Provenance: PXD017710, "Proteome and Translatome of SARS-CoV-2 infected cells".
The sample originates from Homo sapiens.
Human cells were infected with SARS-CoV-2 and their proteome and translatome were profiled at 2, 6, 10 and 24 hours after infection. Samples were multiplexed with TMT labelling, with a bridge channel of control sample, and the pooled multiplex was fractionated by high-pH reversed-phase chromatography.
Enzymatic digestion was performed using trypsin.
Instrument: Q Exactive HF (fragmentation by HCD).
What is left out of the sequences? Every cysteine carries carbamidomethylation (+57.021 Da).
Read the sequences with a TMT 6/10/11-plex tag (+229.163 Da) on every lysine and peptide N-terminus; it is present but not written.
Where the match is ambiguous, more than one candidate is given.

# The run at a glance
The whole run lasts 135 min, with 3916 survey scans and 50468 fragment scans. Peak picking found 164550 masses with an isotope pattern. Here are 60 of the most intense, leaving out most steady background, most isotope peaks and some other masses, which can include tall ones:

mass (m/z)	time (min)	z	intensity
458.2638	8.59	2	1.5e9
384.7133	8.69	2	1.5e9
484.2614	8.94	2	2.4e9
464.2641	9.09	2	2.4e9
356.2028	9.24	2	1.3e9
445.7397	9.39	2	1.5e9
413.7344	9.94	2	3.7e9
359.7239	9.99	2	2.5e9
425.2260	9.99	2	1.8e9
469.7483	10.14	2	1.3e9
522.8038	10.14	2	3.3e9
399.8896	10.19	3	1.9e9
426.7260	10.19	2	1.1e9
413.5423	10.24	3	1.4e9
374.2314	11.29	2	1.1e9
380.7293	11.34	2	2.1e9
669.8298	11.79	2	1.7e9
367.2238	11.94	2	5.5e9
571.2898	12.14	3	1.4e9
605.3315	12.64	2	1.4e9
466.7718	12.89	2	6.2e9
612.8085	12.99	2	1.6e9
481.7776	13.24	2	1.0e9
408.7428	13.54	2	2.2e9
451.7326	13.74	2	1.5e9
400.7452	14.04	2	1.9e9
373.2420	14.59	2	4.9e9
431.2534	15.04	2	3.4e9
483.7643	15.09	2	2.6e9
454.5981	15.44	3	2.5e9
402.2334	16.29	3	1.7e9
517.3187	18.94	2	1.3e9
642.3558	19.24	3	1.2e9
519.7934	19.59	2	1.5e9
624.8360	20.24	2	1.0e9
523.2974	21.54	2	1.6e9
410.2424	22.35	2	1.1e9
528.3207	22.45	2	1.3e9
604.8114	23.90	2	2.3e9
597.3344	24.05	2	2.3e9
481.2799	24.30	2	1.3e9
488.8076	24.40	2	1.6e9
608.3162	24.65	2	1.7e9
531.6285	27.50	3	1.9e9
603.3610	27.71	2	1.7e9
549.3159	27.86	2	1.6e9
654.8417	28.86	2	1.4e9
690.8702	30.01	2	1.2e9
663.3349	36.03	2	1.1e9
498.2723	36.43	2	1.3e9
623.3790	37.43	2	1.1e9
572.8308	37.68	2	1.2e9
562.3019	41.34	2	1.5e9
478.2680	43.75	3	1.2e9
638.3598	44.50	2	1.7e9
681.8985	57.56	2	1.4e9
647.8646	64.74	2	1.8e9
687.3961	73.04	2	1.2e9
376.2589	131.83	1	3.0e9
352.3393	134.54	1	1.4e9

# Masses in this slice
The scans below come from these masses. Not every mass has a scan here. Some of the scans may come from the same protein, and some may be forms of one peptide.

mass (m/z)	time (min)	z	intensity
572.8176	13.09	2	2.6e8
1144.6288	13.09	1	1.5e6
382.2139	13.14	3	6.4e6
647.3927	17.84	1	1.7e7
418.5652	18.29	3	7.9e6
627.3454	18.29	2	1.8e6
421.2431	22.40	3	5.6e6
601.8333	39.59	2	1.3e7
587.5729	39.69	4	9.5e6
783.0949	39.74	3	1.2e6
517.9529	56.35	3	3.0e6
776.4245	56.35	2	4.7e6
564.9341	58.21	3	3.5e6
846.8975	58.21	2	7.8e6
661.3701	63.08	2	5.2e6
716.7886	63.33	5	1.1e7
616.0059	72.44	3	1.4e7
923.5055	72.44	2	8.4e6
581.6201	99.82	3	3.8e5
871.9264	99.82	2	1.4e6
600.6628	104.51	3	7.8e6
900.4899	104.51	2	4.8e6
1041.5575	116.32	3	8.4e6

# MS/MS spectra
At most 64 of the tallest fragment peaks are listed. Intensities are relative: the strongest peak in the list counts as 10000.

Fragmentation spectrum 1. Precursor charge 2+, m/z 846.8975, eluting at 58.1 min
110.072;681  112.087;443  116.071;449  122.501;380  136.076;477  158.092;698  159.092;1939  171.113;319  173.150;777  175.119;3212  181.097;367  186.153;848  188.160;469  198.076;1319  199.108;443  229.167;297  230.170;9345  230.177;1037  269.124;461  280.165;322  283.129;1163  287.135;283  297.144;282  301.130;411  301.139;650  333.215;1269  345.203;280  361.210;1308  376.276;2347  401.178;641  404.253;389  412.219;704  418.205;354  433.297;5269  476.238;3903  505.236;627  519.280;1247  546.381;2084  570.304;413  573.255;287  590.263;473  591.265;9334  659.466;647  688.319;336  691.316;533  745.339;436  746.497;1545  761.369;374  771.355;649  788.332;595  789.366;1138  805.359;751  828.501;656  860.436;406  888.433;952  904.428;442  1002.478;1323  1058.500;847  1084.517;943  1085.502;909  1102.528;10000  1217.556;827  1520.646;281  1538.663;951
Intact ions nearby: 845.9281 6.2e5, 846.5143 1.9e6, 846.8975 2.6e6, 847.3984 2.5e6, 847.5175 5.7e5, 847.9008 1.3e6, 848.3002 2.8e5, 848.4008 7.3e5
Candidate peptides:
  MDDPTVNWSNER	99%
Interpreted peaks:
  1102.528 y9
  230.170 cleaved tag
  591.265 b3
  476.238 b2
  175.119 y1
  159.092 imm(W)
  1002.478 b7
  361.210 b1
  333.215 a1
  789.366 b5
  888.433 b6
  1084.517 y9-H2O
  1085.502 y9-NH3
  1217.556 y10
  805.359 y6
  412.219 PTVN internal
  158.092 y1-NH3
  771.355 b5-H2O
  401.178 y3-NH3
  505.236 y4
  788.332 y6-NH3
  691.316 y5
  112.087 imm(R-NH3)
  199.108 PT internal
  904.428 y7
  301.130 NW internal
  860.436 a6
  761.369 a5
  181.097 PT-H2O internal
  418.205 y3
  688.319 b4
  171.113 PT-CO internal
  573.255 b3-H2O
  287.135 y2-NH3

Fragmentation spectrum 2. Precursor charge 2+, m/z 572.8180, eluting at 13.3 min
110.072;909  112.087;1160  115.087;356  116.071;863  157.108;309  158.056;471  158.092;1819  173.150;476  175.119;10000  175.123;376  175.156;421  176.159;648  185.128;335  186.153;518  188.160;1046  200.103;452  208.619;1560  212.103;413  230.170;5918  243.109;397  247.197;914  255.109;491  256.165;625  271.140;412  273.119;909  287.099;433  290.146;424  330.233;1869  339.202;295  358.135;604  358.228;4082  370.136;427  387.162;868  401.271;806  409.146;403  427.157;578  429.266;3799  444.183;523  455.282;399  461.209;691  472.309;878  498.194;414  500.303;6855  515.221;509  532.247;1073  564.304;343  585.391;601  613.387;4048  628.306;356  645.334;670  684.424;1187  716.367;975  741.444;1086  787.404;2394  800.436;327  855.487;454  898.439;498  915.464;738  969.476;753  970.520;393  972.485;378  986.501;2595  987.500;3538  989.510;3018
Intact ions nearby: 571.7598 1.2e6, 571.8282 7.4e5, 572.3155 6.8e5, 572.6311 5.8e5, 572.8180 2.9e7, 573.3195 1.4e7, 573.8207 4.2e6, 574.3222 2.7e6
Candidate peptides:
  QAALAGNDR	99%
Interpreted peaks:
  175.119 y1
  500.303 b3
  230.170 cleaved tag
  358.228 b1
  613.387 b4
  429.266 b2
  787.404 y8
  330.233 a1
  158.092 y1-NH3
  684.424 b5
  112.087 imm(R-NH3)
  741.444 b6
  532.247 y5
  716.367 y7
  273.119 y2-NH3
  472.309 a3
  387.162 y3-NH3
  401.271 a2
  461.209 y4
  645.334 y6
  256.165 AAL internal
  358.135 AGND internal
  585.391 a4
  444.183 y4-NH3
  515.221 y5-NH3
  855.487 b7
  287.099 GND internal
  290.146 y2
  243.109 AGN internal
  970.520 b8
  628.306 y6-NH3
  564.304 precursor-NH3++
  185.128 AL internal
  157.108 y1-H2O

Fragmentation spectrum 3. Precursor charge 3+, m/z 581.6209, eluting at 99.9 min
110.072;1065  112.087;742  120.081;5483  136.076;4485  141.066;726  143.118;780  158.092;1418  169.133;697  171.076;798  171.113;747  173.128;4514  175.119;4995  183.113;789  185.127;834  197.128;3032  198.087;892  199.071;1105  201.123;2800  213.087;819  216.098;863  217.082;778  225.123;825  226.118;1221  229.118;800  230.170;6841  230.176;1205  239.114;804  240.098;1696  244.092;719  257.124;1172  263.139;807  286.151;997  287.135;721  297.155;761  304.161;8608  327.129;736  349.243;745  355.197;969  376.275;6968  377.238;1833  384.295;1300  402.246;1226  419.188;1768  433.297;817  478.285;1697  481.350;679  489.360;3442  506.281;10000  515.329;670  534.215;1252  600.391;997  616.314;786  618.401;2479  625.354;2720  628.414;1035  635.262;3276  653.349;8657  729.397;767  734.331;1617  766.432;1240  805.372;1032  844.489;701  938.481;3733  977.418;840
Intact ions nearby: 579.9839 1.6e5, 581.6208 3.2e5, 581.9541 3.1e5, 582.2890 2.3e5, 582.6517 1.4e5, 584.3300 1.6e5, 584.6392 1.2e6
Candidate peptides:
  FEFIGDAVTDDER	99%
Interpreted peaks:
  506.281 b2
  653.349 b3
  304.161 y2
  230.170 cleaved tag
  120.081 imm(F)
  175.119 y1
  173.128 VT-CO internal
  938.481 b6
  635.262 y5
  201.123 VT internal
  625.354 a3
  377.238 b1
  419.188 y3
  478.285 a2
  734.331 y6
  158.092 y1-NH3
  534.215 y4
  766.432 b4
  199.071 TD-H2O internal
  805.372 y7
  286.151 y2-H2O
  977.418 y9
  183.113 VT-H2O internal
  143.118 IG-CO internal
  217.082 TD internal
  171.113 IG internal
  349.243 a1
  112.087 imm(R-NH3)
  287.135 y2-NH3
  244.092 GDA internal

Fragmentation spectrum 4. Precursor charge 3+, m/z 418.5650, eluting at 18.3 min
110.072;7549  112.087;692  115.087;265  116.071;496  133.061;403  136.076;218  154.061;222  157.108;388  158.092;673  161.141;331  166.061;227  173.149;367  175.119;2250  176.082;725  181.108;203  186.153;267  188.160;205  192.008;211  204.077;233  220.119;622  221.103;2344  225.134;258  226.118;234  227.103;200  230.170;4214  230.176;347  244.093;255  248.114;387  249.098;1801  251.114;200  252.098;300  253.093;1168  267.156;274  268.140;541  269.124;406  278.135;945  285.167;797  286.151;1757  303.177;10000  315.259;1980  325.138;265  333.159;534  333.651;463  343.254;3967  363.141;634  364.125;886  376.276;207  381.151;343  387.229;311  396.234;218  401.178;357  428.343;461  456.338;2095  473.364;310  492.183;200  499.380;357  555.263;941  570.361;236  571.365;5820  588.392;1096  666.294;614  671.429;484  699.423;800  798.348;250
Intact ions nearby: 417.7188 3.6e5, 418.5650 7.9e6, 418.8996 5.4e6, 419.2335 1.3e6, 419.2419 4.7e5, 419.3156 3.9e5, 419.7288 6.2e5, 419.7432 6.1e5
Candidate peptides:
  LLDQHDQR	99%
Interpreted peaks:
  303.177 y2
  110.072 imm(H)
  571.365 b3
  230.170 cleaved tag
  343.254 b1
  175.119 y1
  456.338 b2
  315.259 a1
  286.151 y2-NH3
  253.093 HD internal
  278.135 y4++
  555.263 y4
  699.423 b4
  285.167 y2-H2O
  112.087 imm(R-NH3)
  158.092 y1-NH3
  666.294 y5-NH3
  333.159 y5-H2O++
  671.429 a4
  333.651 y5-NH3++
  428.343 a2
  157.108 y1-H2O
  401.178 y3-NH3
  381.151 DQH internal
  244.093 DQ internal
  798.348 y6

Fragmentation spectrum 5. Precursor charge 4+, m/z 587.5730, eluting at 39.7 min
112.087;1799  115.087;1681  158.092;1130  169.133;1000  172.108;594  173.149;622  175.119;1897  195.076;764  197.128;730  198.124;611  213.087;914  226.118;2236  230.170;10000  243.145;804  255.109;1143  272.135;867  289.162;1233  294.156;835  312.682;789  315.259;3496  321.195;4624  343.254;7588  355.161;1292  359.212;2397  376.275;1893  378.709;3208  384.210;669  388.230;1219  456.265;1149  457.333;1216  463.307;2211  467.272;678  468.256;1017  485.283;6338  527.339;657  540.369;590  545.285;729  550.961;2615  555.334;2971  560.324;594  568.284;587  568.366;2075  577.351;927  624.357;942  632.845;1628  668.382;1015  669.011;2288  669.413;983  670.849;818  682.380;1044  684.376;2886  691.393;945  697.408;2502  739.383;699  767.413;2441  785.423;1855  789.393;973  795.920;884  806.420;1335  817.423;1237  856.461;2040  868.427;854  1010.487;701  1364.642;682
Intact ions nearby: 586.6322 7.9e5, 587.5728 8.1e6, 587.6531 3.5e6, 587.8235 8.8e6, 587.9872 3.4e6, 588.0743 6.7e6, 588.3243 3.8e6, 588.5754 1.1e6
Candidate peptides:
  LPQEPGREQVVEDRPVGGR	99%
Interpreted peaks:
  230.170 cleaved tag
  343.254 b1
  485.283 y5
  321.195 y6++
  315.259 a1
  378.709 y7++
  550.961 y15+++
  697.408 b4
  669.011 y18+++
  226.118 PQ internal
  568.366 b3
  175.119 y1
  112.087 imm(R-NH3)
  632.845 b9++
  355.161 PQE internal
  817.423 y15-NH3++
  289.162 y3
  388.230 y4
  158.092 y1-NH3
  682.380 b10++
  468.256 y5-NH3
  169.133 PV-CO internal
  669.413 a4
  624.357 y6-NH3
  272.135 y3-NH3
  868.427 y8-NH3
  670.849 y12++
  243.145 y5++
  312.682 y6-NH3++
  197.128 PV internal
  739.383 y7-NH3
  198.124 PQ-CO internal
  540.369 a3
  568.284 PGREQ internal

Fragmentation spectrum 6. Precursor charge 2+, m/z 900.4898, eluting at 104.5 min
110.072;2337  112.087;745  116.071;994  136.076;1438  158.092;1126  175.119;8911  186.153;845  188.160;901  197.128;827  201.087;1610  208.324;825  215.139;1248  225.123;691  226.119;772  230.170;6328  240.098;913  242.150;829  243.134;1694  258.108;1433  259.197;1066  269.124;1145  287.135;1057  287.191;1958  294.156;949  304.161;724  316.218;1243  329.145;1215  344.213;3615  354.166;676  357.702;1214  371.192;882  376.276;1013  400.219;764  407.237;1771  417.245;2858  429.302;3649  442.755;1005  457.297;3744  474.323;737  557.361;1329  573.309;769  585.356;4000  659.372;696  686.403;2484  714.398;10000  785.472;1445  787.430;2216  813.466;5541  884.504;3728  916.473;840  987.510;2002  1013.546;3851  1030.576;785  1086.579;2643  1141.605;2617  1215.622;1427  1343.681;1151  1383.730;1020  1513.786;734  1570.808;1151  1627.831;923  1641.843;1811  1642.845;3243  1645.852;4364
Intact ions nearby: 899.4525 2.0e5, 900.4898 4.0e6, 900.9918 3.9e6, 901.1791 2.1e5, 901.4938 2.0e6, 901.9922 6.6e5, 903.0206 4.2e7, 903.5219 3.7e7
Candidate peptides:
  GGLQEVAEQLELER	99%
Interpreted peaks:
  714.398 b5
  175.119 y1
  230.170 cleaved tag
  813.466 b6
  585.356 b4
  1013.546 b8
  457.297 b3
  884.504 b7
  429.302 a3
  344.213 b2
  417.245 y3
  1086.579 y9
  1141.605 b9
  686.403 a5
  787.430 y6
  987.510 y8
  287.191 b1
  243.134 LE internal
  201.087 AE internal
  785.472 a6
  258.108 QE internal
  1215.622 y10
  557.361 a4
  215.139 LE-CO internal
  316.218 a2
  329.145 AEQ internal
  1343.681 y11
  158.092 y1-NH3
  259.197 a1
  287.135 y2-NH3
  1383.730 b11
  240.098 QE-H2O internal
  371.192 LQE internal
  916.473 y7
  242.150 LQ internal
  400.219 y3-NH3
  112.087 imm(R-NH3)
  1513.786 y13
  304.161 y2
  659.372 y5
  225.123 LE-H2O internal

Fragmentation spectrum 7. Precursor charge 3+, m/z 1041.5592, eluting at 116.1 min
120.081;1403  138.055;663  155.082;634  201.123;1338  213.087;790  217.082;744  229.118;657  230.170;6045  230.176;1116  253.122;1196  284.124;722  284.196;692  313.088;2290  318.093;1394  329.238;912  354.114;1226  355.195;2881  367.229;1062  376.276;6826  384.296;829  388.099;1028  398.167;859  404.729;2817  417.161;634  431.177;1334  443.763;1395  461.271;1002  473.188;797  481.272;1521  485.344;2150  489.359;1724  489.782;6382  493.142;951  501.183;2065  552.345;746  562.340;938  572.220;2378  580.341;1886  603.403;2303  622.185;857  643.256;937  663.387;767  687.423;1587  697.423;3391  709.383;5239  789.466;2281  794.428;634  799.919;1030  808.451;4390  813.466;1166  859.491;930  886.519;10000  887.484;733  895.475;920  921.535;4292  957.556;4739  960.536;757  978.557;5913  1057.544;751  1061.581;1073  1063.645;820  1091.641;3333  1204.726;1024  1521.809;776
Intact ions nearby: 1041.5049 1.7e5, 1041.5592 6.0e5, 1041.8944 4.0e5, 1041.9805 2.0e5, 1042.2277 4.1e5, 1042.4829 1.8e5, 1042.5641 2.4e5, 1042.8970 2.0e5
Candidate peptides:
  HNVEVLGILSDDVETDTVAPGENLK	99%
Interpreted peaks:
  886.519 y6
  376.276 y1
  489.782 b7++
  230.170 cleaved tag
  978.557 b7
  709.383 b4
  957.556 y7
  808.451 b5
  921.535 b6
  1091.641 b8
  355.195 b4++
  404.729 b5++
  603.403 y3
  789.466 y5
  580.341 b3
  489.359 y2
  481.272 b2
  443.763 y6++
  318.093 SDD internal
  201.123 LS internal
  431.177 LSDD internal
  367.229 b1
  1204.726 b9
  461.271 b6++
  398.167 PGEN internal
  1063.645 a8
  1521.809 b12
  552.345 a3
  217.082 TD internal
  284.124 PGE internal
  284.196 LGI internal
  229.118 VE internal
  417.161 SDDV internal
  155.082 PG internal

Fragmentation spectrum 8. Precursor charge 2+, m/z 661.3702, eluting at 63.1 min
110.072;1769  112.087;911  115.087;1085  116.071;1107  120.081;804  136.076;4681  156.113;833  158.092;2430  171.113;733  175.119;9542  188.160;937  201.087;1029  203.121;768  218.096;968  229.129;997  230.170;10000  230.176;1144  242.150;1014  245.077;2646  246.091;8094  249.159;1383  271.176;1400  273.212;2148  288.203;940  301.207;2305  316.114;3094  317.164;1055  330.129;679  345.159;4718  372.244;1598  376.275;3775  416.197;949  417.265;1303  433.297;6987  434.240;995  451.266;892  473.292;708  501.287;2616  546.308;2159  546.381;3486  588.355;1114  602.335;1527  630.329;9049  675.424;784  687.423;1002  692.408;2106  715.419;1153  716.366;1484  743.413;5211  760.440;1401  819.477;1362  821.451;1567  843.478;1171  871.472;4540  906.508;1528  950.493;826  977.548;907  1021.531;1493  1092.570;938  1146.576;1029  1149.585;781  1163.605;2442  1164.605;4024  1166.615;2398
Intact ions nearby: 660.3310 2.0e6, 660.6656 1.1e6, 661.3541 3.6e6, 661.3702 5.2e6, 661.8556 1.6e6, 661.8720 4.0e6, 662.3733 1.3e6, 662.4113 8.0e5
Candidate peptides:
  AAEELQYLR	99%
Interpreted peaks:
  230.170 cleaved tag
  175.119 y1
  630.329 b4
  743.413 b5
  136.076 imm(Y)
  871.472 b6
  501.287 b3
  158.092 y1-NH3
  301.207 b1
  273.212 a1
  692.408 y5
  372.244 b2
  821.451 y6
  602.335 a4
  1021.531 y8
  271.176 y2-NH3
  843.478 a6
  715.419 a5
  434.240 y3-NH3
  288.203 y2
  112.087 imm(R-NH3)
  451.266 y3
  950.493 y7
  473.292 a3
  330.129 AEE internal

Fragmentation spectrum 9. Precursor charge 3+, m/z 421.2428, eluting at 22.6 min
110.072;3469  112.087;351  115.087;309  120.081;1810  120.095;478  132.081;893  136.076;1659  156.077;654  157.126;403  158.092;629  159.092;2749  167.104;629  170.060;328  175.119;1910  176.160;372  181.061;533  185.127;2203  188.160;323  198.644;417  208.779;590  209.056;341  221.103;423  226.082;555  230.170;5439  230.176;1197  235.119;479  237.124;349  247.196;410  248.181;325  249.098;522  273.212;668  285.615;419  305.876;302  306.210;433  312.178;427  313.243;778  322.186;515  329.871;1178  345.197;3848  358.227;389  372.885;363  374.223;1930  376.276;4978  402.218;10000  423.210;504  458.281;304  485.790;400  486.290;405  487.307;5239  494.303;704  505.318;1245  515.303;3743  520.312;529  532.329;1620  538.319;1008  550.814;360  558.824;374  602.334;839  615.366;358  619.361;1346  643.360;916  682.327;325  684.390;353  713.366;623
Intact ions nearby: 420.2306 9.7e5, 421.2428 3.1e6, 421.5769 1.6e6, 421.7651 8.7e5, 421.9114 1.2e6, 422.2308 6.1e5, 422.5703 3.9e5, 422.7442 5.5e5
Candidate peptides:
  DGLQNEK	99%
Interpreted peaks:
  402.218 b2
  230.170 cleaved tag
  487.307 a3
  376.276 y1
  345.197 b1
  515.303 b3
  374.223 a2
  619.361 y3
  505.318 y2
  643.360 b4
  602.334 y3-NH3
  615.366 a4

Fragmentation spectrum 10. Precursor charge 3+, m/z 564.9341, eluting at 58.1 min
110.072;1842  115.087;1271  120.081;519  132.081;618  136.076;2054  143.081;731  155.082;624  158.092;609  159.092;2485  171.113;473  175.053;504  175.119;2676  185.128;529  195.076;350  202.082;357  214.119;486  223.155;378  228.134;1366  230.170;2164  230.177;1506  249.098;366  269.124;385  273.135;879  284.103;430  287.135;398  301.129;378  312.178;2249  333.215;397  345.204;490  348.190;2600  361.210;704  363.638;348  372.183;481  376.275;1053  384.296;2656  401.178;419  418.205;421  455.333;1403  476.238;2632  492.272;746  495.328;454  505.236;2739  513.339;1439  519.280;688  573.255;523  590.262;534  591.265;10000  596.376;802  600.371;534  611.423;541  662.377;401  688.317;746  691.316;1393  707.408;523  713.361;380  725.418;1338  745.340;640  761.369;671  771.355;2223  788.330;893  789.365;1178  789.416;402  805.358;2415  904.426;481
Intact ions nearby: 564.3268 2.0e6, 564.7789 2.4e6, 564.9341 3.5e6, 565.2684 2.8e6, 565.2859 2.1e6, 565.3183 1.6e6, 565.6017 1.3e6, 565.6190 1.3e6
The same neutral mass as scan 1, at another charge and at about the same time. Recurring here: scan 1's b4, b5, y1, y3, y4, y5, y6 and y7.
Candidate peptides:
  MDDPTVNWSNER	99%
Interpreted peaks:
  591.265 b3
  505.236 y4
  175.119 y1
  476.238 b2
  159.092 imm(W)
  805.358 y6
  771.355 b5-H2O
  230.170 cleaved tag
  691.316 y5
  789.365 b5
  788.330 y6-NH3
  273.135 NW-CO internal
  688.317 b4
  361.210 b1
  761.369 a5
  158.092 y1-NH3
  573.255 b3-H2O
  214.119 VN internal
  904.426 y7
  418.205 y3
  401.178 y3-NH3
  287.135 y2-NH3
  333.215 a1
  301.129 NW internal
  202.082 SN internal

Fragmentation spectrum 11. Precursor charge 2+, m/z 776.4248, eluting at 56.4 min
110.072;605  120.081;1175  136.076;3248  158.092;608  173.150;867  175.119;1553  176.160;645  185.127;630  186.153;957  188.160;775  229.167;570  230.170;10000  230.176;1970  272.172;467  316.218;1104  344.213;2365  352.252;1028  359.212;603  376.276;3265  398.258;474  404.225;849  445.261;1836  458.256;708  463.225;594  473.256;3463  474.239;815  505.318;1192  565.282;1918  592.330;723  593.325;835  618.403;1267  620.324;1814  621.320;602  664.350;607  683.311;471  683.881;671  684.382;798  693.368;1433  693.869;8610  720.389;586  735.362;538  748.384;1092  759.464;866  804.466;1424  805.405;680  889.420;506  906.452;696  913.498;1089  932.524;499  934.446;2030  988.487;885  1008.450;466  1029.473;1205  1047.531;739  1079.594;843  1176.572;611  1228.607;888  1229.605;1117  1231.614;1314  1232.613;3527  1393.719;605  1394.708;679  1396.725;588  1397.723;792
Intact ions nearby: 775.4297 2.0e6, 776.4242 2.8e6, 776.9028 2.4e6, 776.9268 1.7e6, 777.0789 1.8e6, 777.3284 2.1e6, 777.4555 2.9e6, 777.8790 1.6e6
Candidate peptides:
  NEFQGELEK	99%
Interpreted peaks:
  230.170 cleaved tag
  473.256 b2
  376.276 y1
  344.213 b1
  934.446 b6
  445.261 a2
  620.324 b3
  804.466 y5
  618.403 y3
  505.318 y2
  120.081 imm(F)
  316.218 a1
  748.384 b4
  1079.594 y7
  1047.531 b7
  592.330 a3
  458.256 y6-NH3++
  906.452 a6
  805.405 b5
  1176.572 b8
  720.389 a4
  932.524 y6

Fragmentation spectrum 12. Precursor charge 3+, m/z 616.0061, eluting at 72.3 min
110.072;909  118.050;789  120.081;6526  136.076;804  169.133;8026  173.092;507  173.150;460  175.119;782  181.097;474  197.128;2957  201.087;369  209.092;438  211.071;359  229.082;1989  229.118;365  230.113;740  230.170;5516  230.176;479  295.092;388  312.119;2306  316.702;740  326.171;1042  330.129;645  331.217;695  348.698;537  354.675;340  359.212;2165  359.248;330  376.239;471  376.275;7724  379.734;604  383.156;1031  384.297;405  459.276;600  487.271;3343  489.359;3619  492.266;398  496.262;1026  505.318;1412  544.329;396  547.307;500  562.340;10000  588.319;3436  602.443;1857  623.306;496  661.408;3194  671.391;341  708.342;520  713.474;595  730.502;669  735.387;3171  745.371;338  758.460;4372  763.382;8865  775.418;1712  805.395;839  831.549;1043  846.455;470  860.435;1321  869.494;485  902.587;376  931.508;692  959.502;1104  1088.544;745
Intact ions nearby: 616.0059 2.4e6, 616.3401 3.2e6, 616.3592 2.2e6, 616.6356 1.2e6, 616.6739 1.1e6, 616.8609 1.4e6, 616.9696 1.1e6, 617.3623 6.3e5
Candidate peptides:
  EQEFPVEPVGEK	99%
Interpreted peaks:
  562.340 y3
  763.382 b4
  169.133 PV-CO internal
  376.275 y1
  120.081 imm(F)
  230.170 cleaved tag
  758.460 y5
  588.319 a3
  487.271 b2
  661.408 y4
  735.387 a4
  197.128 PV internal
  359.212 b1
  505.318 y2
  860.435 b5
  959.502 b6
  326.171 PVE internal
  1088.544 b7
  331.217 a1
  931.508 a6
  379.734 y5++
  459.276 a2
  869.494 y6-H2O
  544.329 y3-H2O
  229.118 VE internal
  745.371 b4-H2O
  359.248 y1-NH3

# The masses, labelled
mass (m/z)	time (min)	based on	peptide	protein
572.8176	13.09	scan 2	QAALAGNDR	GOLM1
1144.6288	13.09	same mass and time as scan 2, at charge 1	QAALAGNDR	GOLM1
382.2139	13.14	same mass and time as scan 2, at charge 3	QAALAGNDR	GOLM1
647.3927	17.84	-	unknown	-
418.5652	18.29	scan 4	LLDQHDQR	GTF2E2
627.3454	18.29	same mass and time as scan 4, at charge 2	LLDQHDQR	GTF2E2
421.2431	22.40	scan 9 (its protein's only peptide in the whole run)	DGLQNEK	HMGCLL1 (or a close relative) (rests on one peptide)
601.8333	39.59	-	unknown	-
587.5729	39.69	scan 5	LPQEPGREQVVEDRPVGGR	GOLM1
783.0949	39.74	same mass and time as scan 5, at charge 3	LPQEPGREQVVEDRPVGGR	GOLM1
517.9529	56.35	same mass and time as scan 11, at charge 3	NEFQGELEK	GOLM1
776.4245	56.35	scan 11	NEFQGELEK	GOLM1
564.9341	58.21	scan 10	MDDPTVNWSNER	GSPT1
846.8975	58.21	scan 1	MDDPTVNWSNER	GSPT1
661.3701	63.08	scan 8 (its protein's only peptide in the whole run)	AAEELQYLR	SNX13 (rests on one peptide)
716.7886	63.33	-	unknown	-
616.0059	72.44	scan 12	EQEFPVEPVGEK	ROCK2
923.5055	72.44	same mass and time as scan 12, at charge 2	EQEFPVEPVGEK	ROCK2
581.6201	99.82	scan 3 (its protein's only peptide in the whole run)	FEFIGDAVTDDER	ARHGAP10 (rests on one peptide)
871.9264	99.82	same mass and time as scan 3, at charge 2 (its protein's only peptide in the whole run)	FEFIGDAVTDDER	ARHGAP10 (rests on one peptide)
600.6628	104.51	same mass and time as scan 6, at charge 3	GGLQEVAEQLELER	CNOT7
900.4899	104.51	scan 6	GGLQEVAEQLELER	CNOT7
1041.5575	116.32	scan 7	HNVEVLGILSDDVETDTVAPGENLK	GSPT1

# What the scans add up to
- Scans 1, 7 and 10: 2 peptides of Eukaryotic peptide chain release factor GTP-binding subunit ERF3A (GSPT1, P15170). These scans cover residues 222-233 and 339-363 of its 499 residues.
- Scans 2, 5 and 11: 3 peptides of Golgi membrane protein 1 (GOLM1, Q8NBJ4). These scans cover residues 68-76, 270-288 and 365-373 of its 401 residues.